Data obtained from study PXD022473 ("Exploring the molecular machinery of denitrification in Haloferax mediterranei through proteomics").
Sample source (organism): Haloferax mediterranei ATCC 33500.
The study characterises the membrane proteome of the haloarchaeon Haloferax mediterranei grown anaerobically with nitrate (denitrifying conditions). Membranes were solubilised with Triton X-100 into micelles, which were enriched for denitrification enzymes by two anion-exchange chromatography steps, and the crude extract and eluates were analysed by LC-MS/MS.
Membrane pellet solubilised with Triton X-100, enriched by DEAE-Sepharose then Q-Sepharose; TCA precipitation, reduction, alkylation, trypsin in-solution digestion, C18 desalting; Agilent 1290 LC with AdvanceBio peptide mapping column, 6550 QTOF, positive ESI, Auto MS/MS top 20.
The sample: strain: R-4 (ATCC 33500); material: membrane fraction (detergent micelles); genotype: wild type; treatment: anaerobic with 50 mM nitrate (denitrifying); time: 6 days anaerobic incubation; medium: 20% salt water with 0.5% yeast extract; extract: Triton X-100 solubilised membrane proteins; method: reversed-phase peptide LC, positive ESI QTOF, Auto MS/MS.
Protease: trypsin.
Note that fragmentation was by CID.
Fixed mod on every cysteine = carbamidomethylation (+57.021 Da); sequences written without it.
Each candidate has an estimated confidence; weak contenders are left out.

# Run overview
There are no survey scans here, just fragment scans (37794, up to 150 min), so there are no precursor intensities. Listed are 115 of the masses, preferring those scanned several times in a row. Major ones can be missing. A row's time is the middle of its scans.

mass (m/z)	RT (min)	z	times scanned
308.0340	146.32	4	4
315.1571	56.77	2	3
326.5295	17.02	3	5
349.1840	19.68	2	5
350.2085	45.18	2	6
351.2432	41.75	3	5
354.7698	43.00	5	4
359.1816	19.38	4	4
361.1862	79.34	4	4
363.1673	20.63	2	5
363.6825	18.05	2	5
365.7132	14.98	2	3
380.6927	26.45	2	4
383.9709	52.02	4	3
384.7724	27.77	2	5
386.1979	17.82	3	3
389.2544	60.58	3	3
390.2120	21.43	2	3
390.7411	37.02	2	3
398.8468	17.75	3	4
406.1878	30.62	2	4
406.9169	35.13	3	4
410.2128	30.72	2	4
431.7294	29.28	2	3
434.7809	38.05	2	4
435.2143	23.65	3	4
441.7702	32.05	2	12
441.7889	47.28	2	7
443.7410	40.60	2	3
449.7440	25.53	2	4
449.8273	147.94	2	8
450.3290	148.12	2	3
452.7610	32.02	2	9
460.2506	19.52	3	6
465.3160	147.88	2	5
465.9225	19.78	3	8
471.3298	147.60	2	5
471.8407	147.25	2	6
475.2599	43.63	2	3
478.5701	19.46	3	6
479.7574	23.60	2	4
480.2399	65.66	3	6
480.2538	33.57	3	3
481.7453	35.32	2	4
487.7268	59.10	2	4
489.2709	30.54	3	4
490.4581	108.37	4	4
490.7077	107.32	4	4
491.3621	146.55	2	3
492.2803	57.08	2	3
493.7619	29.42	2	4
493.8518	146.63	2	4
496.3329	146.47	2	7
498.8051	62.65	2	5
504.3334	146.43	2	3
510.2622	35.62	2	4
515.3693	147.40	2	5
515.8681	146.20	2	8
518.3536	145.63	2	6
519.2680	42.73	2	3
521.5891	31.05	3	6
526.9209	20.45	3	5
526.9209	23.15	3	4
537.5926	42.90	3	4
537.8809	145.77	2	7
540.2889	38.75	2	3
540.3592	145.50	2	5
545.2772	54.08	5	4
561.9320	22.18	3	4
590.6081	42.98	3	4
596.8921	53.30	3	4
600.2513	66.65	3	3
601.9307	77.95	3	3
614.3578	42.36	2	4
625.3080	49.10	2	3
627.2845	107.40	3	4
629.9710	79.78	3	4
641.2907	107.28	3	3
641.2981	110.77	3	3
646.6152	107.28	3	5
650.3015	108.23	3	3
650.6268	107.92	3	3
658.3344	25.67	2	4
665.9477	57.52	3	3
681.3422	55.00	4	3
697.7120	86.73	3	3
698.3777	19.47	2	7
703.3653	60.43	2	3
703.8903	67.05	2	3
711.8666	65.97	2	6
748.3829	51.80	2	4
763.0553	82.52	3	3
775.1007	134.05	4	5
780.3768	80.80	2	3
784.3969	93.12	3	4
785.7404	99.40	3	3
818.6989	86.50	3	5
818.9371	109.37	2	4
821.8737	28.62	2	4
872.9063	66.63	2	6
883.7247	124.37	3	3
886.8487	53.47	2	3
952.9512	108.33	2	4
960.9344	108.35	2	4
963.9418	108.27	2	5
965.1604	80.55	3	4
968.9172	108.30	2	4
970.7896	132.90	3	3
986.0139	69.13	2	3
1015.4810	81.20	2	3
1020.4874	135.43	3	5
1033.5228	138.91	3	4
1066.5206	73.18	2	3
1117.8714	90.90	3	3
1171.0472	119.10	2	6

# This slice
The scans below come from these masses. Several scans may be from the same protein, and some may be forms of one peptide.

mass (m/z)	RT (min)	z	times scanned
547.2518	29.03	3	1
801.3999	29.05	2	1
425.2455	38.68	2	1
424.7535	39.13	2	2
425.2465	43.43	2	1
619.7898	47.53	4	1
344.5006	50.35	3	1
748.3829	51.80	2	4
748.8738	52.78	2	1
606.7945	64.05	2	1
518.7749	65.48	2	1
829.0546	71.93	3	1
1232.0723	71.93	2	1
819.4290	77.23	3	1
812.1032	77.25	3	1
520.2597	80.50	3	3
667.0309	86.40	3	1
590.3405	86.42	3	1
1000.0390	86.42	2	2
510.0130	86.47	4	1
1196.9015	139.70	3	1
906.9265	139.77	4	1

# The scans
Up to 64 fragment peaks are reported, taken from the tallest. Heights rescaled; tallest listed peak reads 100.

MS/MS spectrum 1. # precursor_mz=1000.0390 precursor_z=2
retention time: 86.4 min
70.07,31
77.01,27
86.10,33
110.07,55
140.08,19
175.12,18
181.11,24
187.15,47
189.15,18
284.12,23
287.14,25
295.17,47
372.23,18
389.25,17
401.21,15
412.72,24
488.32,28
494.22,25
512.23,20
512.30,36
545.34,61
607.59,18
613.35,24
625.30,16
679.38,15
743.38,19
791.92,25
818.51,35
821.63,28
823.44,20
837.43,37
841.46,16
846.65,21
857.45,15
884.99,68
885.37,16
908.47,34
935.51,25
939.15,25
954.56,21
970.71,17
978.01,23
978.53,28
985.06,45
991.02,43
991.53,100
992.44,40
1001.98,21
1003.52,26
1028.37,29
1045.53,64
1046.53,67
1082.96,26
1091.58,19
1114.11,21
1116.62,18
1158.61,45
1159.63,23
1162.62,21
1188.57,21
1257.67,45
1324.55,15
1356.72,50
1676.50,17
Peak labels: p-NH3²⁺ 991.53; y16²⁺ 884.99; y9 isotope 1046.53; y9 1045.53; y5 545.34; Imm-H 110.07; y12 1356.72; y10 1158.61; y11 1257.67; p-H2O²⁺ 991.02; y7 837.43; y8 908.47; Imm-P 70.07; y4 488.32; y17²⁺ 935.51; b11 1162.62; b9 954.56; b8-H2O 823.44; b5-H2O 512.23; b10 1091.58; y1 175.12; y3 389.25; b8 841.46; b6-H2O 625.30
Candidate peptides:
* ETPTTIVVLHAYEGVLTR (confidence 90%)
From: ABC-type dipeptide/oligopeptide/nickel transport system, substrate binding protein (dppA, I3R7C1)

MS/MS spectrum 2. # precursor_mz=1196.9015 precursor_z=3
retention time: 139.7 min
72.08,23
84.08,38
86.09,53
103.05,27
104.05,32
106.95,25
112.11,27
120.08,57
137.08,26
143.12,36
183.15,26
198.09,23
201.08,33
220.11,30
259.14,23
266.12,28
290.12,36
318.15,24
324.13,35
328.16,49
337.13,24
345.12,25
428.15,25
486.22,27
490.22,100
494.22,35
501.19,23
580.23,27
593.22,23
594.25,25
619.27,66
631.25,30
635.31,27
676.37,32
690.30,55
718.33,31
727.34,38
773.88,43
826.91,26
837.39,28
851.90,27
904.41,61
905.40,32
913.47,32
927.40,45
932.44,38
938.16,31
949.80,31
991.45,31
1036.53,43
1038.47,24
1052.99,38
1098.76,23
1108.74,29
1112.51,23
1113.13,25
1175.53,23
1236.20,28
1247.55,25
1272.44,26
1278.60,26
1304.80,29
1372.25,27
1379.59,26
Peak labels: y4 490.22; y5 619.27; y7 904.41; Imm-F 120.08; Imm-L/I 86.09; b3 328.16; b10 1036.53; b7 727.34; Imm-M 104.05; y6 718.33; y8 991.45; y10 1247.55; Imm-V 72.08
Candidate peptides:
* VNNDGLNPIVFSEFATYLDVMQQSWVENNDK picked at isotope +2 (confidence 65%)
* VNNDGLNPIVFSEFATYLDVMQ(deam)QSWVENNDK picked at isotope +1 (confidence 15%)
* VNNDGLNPIVFSEFATYLDVMQQ(deam)SWVENNDK picked at isotope +1 (confidence 10%)
Deamidation and a 13C precursor both add about 1 Da.
From: ABC-type dipeptide/oligopeptide/nickel transport system, substrate binding protein (dppA, I3R7C1)

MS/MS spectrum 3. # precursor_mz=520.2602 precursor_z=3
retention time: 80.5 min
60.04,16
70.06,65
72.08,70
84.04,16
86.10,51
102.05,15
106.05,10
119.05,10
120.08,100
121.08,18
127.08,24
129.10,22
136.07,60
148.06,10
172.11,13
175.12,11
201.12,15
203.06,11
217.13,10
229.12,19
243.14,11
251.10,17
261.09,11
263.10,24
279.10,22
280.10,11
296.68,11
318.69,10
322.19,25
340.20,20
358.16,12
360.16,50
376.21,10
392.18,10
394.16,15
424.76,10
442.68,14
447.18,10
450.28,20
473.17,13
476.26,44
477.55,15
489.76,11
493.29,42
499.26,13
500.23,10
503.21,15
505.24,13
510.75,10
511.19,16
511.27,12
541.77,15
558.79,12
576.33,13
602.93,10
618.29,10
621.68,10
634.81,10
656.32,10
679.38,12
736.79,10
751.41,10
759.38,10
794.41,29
Peak labels: Imm-F 120.08; Imm-V 72.08; Imm-P 70.06; Imm-Y 136.07; Imm-L/I 86.10; y3-NH3 476.26; y3 493.29; y6 794.41; y2 322.19; int(FD) 263.10; b2 279.10; y5²⁺ 340.20; a2 251.10; Imm-S 60.04; Imm-E 102.05; b4-H2O 503.21; y8-NH3²⁺ 511.27; int(DLE) 358.16; y5 679.38; y4²⁺ 296.68; int(LE) 243.14; b2-H2O 261.09; y1 175.12; b5 618.29; b3 392.18
Candidate peptides:
* YDLEPFDSVK(carb)FR (confidence 90%)
From: ABC-type dipeptide/oligopeptide/nickel transport system, substrate binding protein (dppA, I3R7C1)

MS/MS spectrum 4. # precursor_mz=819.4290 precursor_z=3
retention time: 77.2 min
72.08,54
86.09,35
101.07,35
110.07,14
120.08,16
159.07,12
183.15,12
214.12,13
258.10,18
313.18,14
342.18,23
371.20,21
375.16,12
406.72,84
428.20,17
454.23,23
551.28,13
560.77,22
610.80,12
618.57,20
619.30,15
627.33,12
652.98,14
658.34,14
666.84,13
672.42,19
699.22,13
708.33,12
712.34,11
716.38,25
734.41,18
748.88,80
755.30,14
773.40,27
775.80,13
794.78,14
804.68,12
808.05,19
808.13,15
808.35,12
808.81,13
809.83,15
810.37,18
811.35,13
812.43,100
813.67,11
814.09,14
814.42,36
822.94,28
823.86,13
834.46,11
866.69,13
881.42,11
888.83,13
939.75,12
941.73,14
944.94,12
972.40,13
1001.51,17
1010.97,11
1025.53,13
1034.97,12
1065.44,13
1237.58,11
Peak labels: y7 812.43; y7²⁺ 406.72; Imm-V 72.08; Imm-Q 101.07; Imm-L/I 86.09; b3 342.18; int(PQEV) 454.23; y18²⁺ 1001.51; y9 1025.53; b2 214.12; int(PPQEV) 551.28
Candidate peptides:
* VNQLLQGETDVIVNVPPQEVSR, carrying a sodium ion in place of a proton (+21.982 Da) at an undetermined site (confidence 40%)
* something unlisted (confidence 60%)
From: ABC-type dipeptide/oligopeptide/nickel transport system, substrate binding protein (dppA, I3R7C1), if the peptide is right

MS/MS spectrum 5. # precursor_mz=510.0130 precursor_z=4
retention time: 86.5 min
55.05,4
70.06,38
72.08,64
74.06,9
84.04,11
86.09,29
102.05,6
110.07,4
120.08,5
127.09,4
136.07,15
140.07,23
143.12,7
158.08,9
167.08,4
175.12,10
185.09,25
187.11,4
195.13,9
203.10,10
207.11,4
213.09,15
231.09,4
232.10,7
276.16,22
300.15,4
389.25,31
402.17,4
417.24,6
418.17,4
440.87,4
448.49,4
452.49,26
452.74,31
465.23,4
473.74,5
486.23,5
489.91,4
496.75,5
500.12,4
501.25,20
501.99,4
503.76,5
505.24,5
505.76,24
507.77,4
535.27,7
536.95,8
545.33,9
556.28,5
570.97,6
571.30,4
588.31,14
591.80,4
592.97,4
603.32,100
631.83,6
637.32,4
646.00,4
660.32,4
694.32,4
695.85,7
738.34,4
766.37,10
Peak labels: no assignments
Candidate peptides: no peptide assigned

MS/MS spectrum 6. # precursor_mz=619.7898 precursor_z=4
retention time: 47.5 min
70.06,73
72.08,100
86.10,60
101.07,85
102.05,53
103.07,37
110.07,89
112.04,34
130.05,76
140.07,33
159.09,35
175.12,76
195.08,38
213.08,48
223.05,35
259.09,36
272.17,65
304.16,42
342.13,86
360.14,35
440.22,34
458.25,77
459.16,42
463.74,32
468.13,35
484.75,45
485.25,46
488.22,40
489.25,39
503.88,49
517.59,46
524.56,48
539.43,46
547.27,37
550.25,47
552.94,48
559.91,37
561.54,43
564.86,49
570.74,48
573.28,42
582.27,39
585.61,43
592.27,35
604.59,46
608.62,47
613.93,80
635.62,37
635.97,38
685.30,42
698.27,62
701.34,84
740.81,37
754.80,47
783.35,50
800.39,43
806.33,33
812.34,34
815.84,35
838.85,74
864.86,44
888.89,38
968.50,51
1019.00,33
Peak labels: Imm-V 72.08; Imm-H 110.07; b3-H2O 342.13; Imm-Q 101.07; y5 701.34; y3 458.25; b1 130.05; y1 175.12; b15²⁺ 838.85; Imm-P 70.06; y2 272.17; b12²⁺ 698.27; Imm-L/I 86.10; a1 102.05; y8 968.50; b2-H2O 213.08; b13²⁺ 754.80; y8²⁺ 484.75; y6 800.39; y4 573.28; int(EE) 259.09; b3 360.14
Candidate peptides:
* (ac)-STEEAHDDHGHHLPAVQDWPR (confidence 90%)
From: Cox-type terminal oxidase subunit III (coxC, I3R3Q6)

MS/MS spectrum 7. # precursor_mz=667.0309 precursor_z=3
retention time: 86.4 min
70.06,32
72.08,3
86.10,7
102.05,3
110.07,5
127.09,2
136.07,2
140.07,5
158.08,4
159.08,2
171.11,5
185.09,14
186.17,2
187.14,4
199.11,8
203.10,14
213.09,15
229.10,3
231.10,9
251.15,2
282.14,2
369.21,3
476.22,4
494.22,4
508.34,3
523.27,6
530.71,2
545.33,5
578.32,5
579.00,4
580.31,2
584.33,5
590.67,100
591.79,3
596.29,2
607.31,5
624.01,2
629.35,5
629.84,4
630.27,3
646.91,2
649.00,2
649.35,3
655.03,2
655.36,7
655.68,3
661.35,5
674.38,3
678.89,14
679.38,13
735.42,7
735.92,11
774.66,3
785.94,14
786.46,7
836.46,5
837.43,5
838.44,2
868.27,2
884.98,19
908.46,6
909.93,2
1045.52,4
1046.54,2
The same neutral mass as scan 1, at another charge and at about the same time. The peaks in common include that scan's y5, y7, y8, y9 and y16²⁺.
Peak labels: Imm-P 70.06; y16²⁺ 884.98; b2-H2O 213.09; a2 203.10; y12²⁺ 678.89; y14²⁺ 785.94; y13²⁺ isotope 735.92; b2 231.10; y13²⁺ 735.42; y8 908.46; y9²⁺ 523.27; y11²⁺ 629.35; y15²⁺ 836.46; y5 545.33; y7 837.43; Imm-H 110.07; p-NH3³⁺ 661.35; y9 1045.52; a1 102.05; Imm-V 72.08; y6 674.38; y17³⁺ 624.01; Imm-Y 136.07
Candidate peptides:
* ETPTTIVVLHAYEGVLTR (confidence 90%)
From: ABC-type dipeptide/oligopeptide/nickel transport system, substrate binding protein (dppA, I3R7C1)

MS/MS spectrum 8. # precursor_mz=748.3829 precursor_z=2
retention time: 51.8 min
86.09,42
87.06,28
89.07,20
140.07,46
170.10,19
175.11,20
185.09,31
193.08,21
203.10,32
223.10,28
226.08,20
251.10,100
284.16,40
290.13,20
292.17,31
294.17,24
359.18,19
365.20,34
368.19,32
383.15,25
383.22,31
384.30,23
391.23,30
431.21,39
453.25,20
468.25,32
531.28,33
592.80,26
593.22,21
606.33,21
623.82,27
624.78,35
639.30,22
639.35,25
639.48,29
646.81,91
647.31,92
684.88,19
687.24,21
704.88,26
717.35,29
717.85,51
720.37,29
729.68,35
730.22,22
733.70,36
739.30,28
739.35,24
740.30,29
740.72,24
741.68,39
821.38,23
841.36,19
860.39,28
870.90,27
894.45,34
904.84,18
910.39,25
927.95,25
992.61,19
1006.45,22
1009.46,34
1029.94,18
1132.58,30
Peak labels: b2 251.10; Imm-L/I 86.09; y10²⁺ 531.28; y3 391.23; y11 1132.58; y7 720.37; a2 223.10; Imm-N 87.06; y6 606.33
Candidate peptides:
* SYIAQNVNGTGPFK (confidence 90%)
From: ABC-type dipeptide/oligopeptide/nickel transport system, substrate binding protein (dppA, I3R7C1)

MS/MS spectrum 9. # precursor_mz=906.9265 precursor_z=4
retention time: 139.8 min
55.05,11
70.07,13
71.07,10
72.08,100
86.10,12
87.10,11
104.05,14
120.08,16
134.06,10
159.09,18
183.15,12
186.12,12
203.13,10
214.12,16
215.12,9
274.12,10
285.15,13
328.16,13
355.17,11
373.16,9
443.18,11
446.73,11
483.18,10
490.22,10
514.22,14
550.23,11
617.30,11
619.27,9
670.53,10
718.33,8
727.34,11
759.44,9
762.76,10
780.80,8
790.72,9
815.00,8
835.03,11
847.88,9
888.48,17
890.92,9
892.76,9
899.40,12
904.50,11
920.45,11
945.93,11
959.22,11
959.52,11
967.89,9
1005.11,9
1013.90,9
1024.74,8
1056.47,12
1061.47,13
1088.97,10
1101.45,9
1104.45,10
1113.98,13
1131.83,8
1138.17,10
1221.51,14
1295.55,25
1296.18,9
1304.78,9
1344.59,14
Peak labels: Imm-V 72.08; Imm-W 159.09; b2 214.12; y20²⁺ 1221.51; Imm-M 104.05; y22²⁺ 1344.59; int(GLN) 285.15; Imm-P 70.07; b3 328.16; Imm-L/I 86.10; a2 186.12; b9-NH3 920.45; b7 727.34; b4 443.18; b5-NH3 483.18; y4 490.22; y5 619.27; y6 718.33
Candidate peptides:
* VNNDGLNPIVFSEFATYLDVMQQSWVENNDK + a potassium ion in place of a proton (+37.956 Da) (site open) (confidence 40%)
* something unlisted (confidence 60%)
From: ABC-type dipeptide/oligopeptide/nickel transport system, substrate binding protein (dppA, I3R7C1), if the peptide is right

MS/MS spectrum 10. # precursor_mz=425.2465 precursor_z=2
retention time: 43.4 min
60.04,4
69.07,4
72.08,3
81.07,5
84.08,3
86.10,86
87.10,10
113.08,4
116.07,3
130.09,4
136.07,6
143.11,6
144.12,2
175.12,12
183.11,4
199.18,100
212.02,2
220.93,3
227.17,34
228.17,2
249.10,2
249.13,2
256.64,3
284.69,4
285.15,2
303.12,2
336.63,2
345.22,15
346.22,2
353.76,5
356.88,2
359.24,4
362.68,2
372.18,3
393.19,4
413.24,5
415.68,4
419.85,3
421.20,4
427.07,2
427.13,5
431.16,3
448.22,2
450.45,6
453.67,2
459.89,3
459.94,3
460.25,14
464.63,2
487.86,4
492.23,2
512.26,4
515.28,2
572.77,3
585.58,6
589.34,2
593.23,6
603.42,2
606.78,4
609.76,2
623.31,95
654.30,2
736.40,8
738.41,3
Peak labels: a2 199.18; y5 623.31; Imm-L/I 86.10; b2 227.17; y3 345.22; y4 460.25; y1 175.12; Imm-L/I isotope 87.10; y6 736.40; Imm-Y 136.07
Candidate peptides:
* IIYN(deam)GLR (confidence 99%)
From: ABC-type dipeptide/oligopeptide/nickel transport system, substrate binding protein (dppA, I3R7C1)

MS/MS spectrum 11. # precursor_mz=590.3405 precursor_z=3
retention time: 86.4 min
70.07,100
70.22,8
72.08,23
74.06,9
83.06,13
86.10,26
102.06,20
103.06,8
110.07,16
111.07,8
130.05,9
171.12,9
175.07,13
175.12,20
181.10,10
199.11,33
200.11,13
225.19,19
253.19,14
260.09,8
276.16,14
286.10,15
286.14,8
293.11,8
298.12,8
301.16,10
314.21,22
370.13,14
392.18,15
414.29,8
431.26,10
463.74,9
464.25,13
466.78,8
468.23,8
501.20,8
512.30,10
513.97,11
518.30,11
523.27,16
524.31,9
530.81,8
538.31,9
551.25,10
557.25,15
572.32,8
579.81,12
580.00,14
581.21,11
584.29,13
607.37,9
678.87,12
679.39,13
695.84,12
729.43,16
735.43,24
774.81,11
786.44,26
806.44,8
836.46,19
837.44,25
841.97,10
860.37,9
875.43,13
Relative to scan 7, this peptide measures about 230.07 Da lighter. The peaks in common include that scan's y7, y9²⁺, y12²⁺, y13²⁺ and y15²⁺.
Peak labels: Imm-P 70.07; b2 199.11; Imm-L/I 86.10; y7 837.44; y13²⁺ 735.43; Imm-V 72.08; y1 175.12; y15²⁺ 836.46; y9²⁺ 523.27; Imm-H 110.07; y2 276.16; y10²⁺ 579.81; y12²⁺ 678.87; b2-H2O 181.10; b8²⁺ 431.26; b5 512.30; b9²⁺ 466.78; int(YE) 293.11; int(HAYE) 501.20
Candidate peptides:
* PTTIVVLHAYEGVLTR (confidence 99%)
From: ABC-type dipeptide/oligopeptide/nickel transport system, substrate binding protein (dppA, I3R7C1)

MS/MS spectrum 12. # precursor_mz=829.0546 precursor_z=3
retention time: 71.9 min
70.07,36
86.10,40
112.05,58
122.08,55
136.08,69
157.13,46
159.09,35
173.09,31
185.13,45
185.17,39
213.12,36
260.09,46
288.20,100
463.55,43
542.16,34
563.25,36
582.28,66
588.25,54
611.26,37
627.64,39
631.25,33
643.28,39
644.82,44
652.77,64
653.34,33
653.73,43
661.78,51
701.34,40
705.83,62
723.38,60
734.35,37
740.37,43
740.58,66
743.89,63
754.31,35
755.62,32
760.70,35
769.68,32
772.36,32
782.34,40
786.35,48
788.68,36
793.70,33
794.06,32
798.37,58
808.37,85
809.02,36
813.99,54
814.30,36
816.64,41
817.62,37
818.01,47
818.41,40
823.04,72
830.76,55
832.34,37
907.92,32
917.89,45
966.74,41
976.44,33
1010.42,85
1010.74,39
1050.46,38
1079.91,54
Peak labels: p-H2O³⁺ 823.04; Imm-Y 136.08; y10²⁺ 582.28; b12-H2O²⁺ 652.77; y6 723.38; b12²⁺ 661.78; Imm-L/I 86.10; b15²⁺ 832.34; b11²⁺ 611.26; Imm-P 70.07; y17²⁺ 976.44; y16²⁺ 907.92
Candidate peptides:
* EGVTFHNGDELTPEDVAYSINR, carrying a sodium ion in place of a proton (+21.982 Da) at an undetermined site (confidence 25%)
* something unlisted (confidence 75%)
From: ABC-type dipeptide/oligopeptide/nickel transport system, substrate binding protein (dppA, I3R7C1), if the peptide is right

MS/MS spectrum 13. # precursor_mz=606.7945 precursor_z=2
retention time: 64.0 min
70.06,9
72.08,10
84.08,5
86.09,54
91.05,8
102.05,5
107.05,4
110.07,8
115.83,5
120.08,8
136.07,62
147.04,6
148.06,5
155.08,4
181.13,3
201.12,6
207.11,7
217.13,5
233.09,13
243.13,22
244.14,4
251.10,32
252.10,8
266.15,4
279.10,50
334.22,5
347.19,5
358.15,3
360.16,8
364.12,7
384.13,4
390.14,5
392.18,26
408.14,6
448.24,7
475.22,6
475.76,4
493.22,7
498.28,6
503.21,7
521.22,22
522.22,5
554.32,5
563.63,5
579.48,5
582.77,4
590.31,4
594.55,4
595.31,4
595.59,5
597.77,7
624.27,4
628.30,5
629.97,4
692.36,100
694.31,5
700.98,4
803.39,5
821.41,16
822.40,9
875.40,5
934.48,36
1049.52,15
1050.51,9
Compared with scan 3, the neutral mass is about 346.18 Da lighter. Shared peaks include scan 3's b2 and b3. Moved by the same mass: that scan's y6 to 448.24 (y4 here).
Peak labels: y6 692.36; Imm-Y 136.07; Imm-L/I 86.09; b2 279.10; y8 934.48; a2 251.10; b3 392.18; b4 521.22; int(LE) 243.13; y7 821.41; y9 1049.52; Imm-V 72.08; Imm-P 70.06; Imm-F 120.08; b4-H2O 503.21; y4 448.24; y7-H2O 803.39; Imm-E 102.05; y5 595.31
Candidate peptides:
* YDLEPFDSVK (confidence 99%)
From: ABC-type dipeptide/oligopeptide/nickel transport system, substrate binding protein (dppA, I3R7C1)

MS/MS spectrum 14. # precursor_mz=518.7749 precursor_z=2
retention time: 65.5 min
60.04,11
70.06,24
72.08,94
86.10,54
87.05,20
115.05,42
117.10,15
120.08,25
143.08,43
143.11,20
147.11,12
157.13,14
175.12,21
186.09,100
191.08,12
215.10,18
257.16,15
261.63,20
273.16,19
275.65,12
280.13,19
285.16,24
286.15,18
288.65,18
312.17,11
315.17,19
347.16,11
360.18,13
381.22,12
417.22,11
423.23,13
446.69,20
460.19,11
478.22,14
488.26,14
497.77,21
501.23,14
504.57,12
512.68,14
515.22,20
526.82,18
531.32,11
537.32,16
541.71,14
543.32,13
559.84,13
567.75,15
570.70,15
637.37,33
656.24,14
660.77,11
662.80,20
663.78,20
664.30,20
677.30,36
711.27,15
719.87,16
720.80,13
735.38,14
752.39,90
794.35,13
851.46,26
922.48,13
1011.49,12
Peak labels: b2 186.09; Imm-V 72.08; y6 752.39; Imm-L/I 86.10; b1 115.05; y5 637.37; y7 851.46; Imm-F 120.08; y1 175.12; a1 87.05; a3 257.16; b5 501.23; y6-NH3 735.38; y8 922.48; y3 423.23; y7-H2O²⁺ 417.22
Candidate peptides:
* (carb)-AAVDTLTFR (confidence 90%)
From: ABC-type dipeptide/oligopeptide/nickel transport system, substrate binding protein (dppA, I3R7C1)

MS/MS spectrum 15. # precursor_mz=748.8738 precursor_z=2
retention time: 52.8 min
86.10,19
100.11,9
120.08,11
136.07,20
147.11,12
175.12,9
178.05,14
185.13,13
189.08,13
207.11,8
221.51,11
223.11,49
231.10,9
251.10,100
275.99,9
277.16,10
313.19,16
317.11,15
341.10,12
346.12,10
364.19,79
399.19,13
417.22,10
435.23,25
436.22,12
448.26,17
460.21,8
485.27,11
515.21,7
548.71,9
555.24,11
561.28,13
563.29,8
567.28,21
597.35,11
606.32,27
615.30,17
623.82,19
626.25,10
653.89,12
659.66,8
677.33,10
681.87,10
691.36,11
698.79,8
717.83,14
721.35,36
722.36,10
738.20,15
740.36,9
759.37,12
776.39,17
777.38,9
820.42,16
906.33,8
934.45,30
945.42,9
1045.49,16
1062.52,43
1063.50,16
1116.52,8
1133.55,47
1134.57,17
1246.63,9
Compared with scan 8, the neutral mass is about 0.98 Da heavier. The peaks in common include that scan's b2 and y6. Shifted by that mass: scan 8's y7 to 721.35, y11 to 1133.55.
Peak labels: b2 251.10; b3 364.19; a2 223.11; y11 1133.55; y10 1062.52; y7 721.35; y9 934.45; y6 606.32; b4 435.23; y11²⁺ 567.28; Imm-Y 136.07; Imm-L/I 86.10; y12²⁺ 623.82; y4 448.26; b7 776.39; y12-NH3²⁺ 615.30; y10-NH3 1045.49; int(IAQ) 313.19; y8 820.42; int(IA) 185.13; b7-NH3 759.37; y1 147.11; Imm-F 120.08; b6 677.33; y2-NH3 277.16; b4-H2O 417.22; y12 1246.63; p-NH3²⁺ 740.36; y11-NH3 1116.52; b5 563.29
Candidate peptides:
* SYIAQNVN(deam)GTGPFK (confidence 99%)
From: ABC-type dipeptide/oligopeptide/nickel transport system, substrate binding protein (dppA, I3R7C1)

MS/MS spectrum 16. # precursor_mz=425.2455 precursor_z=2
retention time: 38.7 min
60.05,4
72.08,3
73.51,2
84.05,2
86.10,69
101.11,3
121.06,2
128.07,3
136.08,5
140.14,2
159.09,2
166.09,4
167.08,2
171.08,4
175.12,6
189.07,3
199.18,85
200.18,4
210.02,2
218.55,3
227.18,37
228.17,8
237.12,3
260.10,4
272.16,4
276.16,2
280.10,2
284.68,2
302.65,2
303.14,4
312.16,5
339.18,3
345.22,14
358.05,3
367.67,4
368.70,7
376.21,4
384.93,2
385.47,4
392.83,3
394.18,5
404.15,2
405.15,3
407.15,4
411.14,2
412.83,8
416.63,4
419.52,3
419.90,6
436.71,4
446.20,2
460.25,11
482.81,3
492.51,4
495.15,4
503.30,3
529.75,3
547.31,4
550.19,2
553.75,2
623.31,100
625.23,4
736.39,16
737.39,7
Same precursor as scan 10, but 5 min earlier. Recurring here: that scan's b2, y1, y3, y4, y5 and y6.
Peak labels: y5 623.31; a2 199.18; Imm-L/I 86.10; b2 227.18; y6 736.39; y3 345.22; y4 460.25; y1 175.12; Imm-Y 136.08; y5²⁺ 312.16; a2 isotope 200.18
Candidate peptides:
* IIYN(deam)GLR (confidence 98%)
From: ABC-type dipeptide/oligopeptide/nickel transport system, substrate binding protein (dppA, I3R7C1)

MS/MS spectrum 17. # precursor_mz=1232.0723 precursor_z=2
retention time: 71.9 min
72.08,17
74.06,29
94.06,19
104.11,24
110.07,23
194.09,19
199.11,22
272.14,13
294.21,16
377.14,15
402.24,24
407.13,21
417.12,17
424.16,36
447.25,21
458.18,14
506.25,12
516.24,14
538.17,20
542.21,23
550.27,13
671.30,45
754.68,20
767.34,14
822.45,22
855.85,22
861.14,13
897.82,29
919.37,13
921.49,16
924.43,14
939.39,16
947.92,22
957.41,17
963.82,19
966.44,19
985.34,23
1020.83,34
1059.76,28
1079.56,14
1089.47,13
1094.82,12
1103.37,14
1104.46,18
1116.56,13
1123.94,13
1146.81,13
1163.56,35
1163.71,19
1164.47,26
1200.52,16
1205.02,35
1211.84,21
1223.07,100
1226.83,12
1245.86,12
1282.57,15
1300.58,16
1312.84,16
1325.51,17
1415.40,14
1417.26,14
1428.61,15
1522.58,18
Peak labels: p-H2O²⁺ 1223.07; y10 1163.56; y3 402.24; Imm-H 110.07; y7 822.45; b9 957.41; Imm-V 72.08; b12 1300.58; b9-H2O 939.39; b12-H2O 1282.57; b5-H2O 516.24; b7-H2O 767.34; y2-NH3 272.14
Candidate peptides:
* EGVTFHNGDELTPEDVAYSINR (confidence 60%)
* something unlisted (confidence 40%)
From: ABC-type dipeptide/oligopeptide/nickel transport system, substrate binding protein (dppA, I3R7C1), if the peptide is right

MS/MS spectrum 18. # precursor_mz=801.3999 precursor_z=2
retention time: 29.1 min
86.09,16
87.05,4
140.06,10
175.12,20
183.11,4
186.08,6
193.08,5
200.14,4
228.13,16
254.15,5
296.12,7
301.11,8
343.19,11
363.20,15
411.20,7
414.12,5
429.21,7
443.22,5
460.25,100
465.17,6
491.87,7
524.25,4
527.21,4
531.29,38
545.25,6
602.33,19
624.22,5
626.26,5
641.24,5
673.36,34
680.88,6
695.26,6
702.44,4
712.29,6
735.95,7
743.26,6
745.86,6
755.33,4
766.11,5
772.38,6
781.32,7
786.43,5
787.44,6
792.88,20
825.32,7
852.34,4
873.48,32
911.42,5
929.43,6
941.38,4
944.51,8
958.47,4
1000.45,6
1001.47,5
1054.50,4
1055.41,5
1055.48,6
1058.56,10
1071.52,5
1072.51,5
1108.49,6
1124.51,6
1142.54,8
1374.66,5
Peak labels: y4 460.25; y5 531.29; y7 673.36; y9 873.48; p-NH3²⁺ 792.88; y1 175.12; y6 602.33; b2 228.13; y3 363.20; y11 1058.56; b12 1142.54; y10 944.51; b4-H2O 411.20; b4 429.21; b9 929.43; b7-NH3 712.29; b10 1000.45; b12-H2O 1124.51; b9-H2O 911.42; b11 1071.52; y4-NH3 443.22; b6-NH3 641.24; y8 786.43; y14 1374.66; a2 200.14; Imm-N 87.05; b5-NH3 527.21
Candidate peptides:
* INNSDNASIAAAPSTR (confidence 99%)
From: ABC-type dipeptide/oligopeptide/nickel transport system, substrate binding protein (dppA, I3R7C1)

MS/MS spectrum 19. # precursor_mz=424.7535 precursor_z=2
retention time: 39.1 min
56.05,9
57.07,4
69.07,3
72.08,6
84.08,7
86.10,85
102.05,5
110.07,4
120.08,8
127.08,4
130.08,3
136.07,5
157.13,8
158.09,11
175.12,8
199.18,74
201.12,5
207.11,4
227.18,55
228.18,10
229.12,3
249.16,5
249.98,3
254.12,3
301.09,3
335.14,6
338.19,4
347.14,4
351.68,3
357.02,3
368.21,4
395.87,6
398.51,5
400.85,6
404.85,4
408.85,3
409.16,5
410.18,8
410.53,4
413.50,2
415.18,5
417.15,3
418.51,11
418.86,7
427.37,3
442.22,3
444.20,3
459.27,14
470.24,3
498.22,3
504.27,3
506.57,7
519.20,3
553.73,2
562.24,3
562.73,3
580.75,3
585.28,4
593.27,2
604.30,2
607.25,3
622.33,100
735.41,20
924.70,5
Compared with scan 16, this peptide measures about 0.98 Da lighter. Recurring here: scan 16's b2 and y1. Moved by the same mass: scan 16's y4 to 459.27, y5 to 622.33, y6 to 735.41.
Peak labels: y5 622.33; Imm-L/I 86.10; a2 199.18; b2 227.18; y6 735.41; y4 459.27; y1-NH3 158.09; y1 175.12; Imm-Y 136.07; y6²⁺ 368.21
Candidate peptides:
* IIYNGLR (confidence 90%)
From: ABC-type dipeptide/oligopeptide/nickel transport system, substrate binding protein (dppA, I3R7C1)

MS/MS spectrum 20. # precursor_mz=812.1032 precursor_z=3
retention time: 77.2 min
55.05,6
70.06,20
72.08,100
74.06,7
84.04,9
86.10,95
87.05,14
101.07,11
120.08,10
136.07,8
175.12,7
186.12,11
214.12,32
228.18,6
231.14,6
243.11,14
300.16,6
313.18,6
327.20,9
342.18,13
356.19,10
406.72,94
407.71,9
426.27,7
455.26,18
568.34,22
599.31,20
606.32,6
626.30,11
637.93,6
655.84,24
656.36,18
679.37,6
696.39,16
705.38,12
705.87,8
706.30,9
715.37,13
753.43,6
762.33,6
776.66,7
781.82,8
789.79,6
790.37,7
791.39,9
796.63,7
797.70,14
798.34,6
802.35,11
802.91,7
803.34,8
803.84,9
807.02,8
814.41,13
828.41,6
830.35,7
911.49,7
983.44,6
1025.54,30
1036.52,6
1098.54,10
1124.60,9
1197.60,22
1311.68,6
Peak labels: Imm-V 72.08; Imm-L/I 86.10; y7²⁺ 406.72; b2 214.12; y9 1025.54; b5 568.34; b11 1197.60; Imm-P 70.06; b4 455.26; b6 696.39; Imm-N 87.05; int(NQ) 243.11; b3 342.18; y6 715.37; Imm-Q 101.07; a2 186.12; b10 1098.54; y10 1124.60; int(IVN) 327.20; Imm-E-H2O 84.04; y1 175.12; Imm-T 74.06; y8 911.49; b7 753.43; int(VNV) 313.18; b6-NH3 679.37
Candidate peptides:
* VNQLLQGETDVIVNVPPQEVSR (confidence 99%)
From: ABC-type dipeptide/oligopeptide/nickel transport system, substrate binding protein (dppA, I3R7C1)

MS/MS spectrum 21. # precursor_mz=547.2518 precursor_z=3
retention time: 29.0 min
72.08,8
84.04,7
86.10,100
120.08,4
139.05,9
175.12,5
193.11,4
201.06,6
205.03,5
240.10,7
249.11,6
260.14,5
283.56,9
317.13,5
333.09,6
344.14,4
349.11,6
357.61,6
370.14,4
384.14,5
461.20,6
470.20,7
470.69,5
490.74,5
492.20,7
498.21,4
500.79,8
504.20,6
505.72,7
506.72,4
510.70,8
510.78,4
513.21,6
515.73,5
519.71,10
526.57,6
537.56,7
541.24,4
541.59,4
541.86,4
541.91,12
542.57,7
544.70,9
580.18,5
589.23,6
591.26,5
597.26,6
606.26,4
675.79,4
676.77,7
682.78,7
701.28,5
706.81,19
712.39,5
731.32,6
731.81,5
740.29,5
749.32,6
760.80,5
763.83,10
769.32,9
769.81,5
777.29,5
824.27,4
Peak labels: no assignments
Candidate peptides: unidentified

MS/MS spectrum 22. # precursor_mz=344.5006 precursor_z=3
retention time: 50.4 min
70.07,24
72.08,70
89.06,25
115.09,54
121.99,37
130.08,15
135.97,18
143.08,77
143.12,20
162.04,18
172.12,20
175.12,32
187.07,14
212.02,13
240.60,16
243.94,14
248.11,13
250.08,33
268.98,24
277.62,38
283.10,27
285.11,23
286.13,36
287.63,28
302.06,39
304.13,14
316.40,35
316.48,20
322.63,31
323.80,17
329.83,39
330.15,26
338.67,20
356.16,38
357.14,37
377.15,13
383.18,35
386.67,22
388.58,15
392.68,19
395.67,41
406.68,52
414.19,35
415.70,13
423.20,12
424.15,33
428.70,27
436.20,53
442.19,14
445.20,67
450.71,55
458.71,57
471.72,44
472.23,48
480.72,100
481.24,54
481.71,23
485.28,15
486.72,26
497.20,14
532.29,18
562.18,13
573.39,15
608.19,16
Peak labels: y8²⁺ 480.72; b2 143.08; Imm-V 72.08; y7²⁺ 445.20; a2 115.09; y7-H2O²⁺ 436.20; y8-H2O²⁺ isotope 472.23; y8-H2O²⁺ 471.72; y6²⁺ 395.67; y1 175.12; y6-H2O²⁺ 386.67
Candidate peptides:
* AAVDTLTFR plus a calcium ion in place of two protons (+37.947 Da), site not determined (confidence 45%)
* something unlisted (confidence 55%)
From: ABC-type dipeptide/oligopeptide/nickel transport system, substrate binding protein (dppA, I3R7C1), if the peptide is right

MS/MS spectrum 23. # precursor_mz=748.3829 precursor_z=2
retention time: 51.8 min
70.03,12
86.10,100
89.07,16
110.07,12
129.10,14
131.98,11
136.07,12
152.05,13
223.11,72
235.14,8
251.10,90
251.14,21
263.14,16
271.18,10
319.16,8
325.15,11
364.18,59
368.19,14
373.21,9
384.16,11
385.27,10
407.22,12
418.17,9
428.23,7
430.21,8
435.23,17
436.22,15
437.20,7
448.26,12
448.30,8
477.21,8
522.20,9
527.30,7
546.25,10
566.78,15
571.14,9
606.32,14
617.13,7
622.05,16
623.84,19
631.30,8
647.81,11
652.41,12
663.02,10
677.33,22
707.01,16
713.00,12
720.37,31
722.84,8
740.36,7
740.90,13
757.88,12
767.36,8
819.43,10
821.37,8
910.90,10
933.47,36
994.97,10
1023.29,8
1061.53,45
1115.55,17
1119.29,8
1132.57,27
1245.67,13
The same precursor as scan 8 and at about the same time. The peaks in common include scan 8's b2, y6, y7 and y11.
Peak labels: Imm-L/I 86.10; b2 251.10; a2 223.11; b3 364.18; y10 1061.53; y9 933.47; y7 720.37; y11 1132.57; b6 677.33; b4 435.23; y11-NH3 1115.55; y11²⁺ 566.78; y6 606.32; y12 1245.67; Imm-Y 136.07; y4 448.26; b5-NH3 546.25; y8 819.43
Candidate peptides:
* SYIAQNVNGTGPFK (confidence 99%)
From: ABC-type dipeptide/oligopeptide/nickel transport system, substrate binding protein (dppA, I3R7C1)

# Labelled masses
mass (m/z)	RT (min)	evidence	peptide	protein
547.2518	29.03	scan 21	unknown	-
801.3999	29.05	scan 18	INNSDNASIAAAPSTR	dppA
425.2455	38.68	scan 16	IIYN(deam)GLR	dppA
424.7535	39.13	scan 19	IIYNGLR	dppA
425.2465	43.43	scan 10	IIYN(deam)GLR	dppA
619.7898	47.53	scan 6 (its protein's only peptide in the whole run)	(ac)-STEEAHDDHGHHLPAVQDWPR	coxC (rests on one peptide)
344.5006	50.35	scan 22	AAVDTLTFR with a calcium ion in place of two protons (+37.947 Da) (unlocalised) (only a guess)	dppA, if the peptide is right
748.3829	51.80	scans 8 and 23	SYIAQNVNGTGPFK	dppA
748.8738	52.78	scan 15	SYIAQNVN(deam)GTGPFK	dppA
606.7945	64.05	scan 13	YDLEPFDSVK	dppA
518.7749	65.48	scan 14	(carb)-AAVDTLTFR	dppA
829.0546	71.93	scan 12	EGVTFHNGDELTPEDVAYSINR and a sodium ion in place of a proton (+21.982 Da), position not fixed by the fragments (only a guess)	dppA, if the peptide is right
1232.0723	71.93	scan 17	EGVTFHNGDELTPEDVAYSINR (uncertain)	dppA, if the peptide is right
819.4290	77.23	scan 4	VNQLLQGETDVIVNVPPQEVSR, carrying a sodium ion in place of a proton (+21.982 Da) at an undetermined site (only a guess)	dppA, if the peptide is right
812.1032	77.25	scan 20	VNQLLQGETDVIVNVPPQEVSR	dppA
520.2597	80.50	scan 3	YDLEPFDSVK(carb)FR	dppA
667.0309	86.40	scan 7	ETPTTIVVLHAYEGVLTR	dppA
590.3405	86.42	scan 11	PTTIVVLHAYEGVLTR	dppA
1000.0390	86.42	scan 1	ETPTTIVVLHAYEGVLTR	dppA
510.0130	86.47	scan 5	unknown	-
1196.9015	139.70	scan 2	VNNDGLNPIVFSEFATYLDVMQQSWVENNDK picked at isotope +2 (uncertain)	dppA
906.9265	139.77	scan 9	VNNDGLNPIVFSEFATYLDVMQQSWVENNDK, carrying a potassium ion in place of a proton (+37.956 Da) at an undetermined site (only a guess)	dppA, if the peptide is right

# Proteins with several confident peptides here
- Scans 1, 2, 3, 7, 8, 10, 11, 13, 14, 15, 16, 18, 19, 20 and 23: 10 peptides of ABC-type dipeptide/oligopeptide/nickel transport system, substrate binding protein (dppA, I3R7C1). These scans cover residues 82-99, 182-226, 249-257 and 266-322 of its 541 residues. Scans 4, 9, 12, 17 and 22 may belong here too.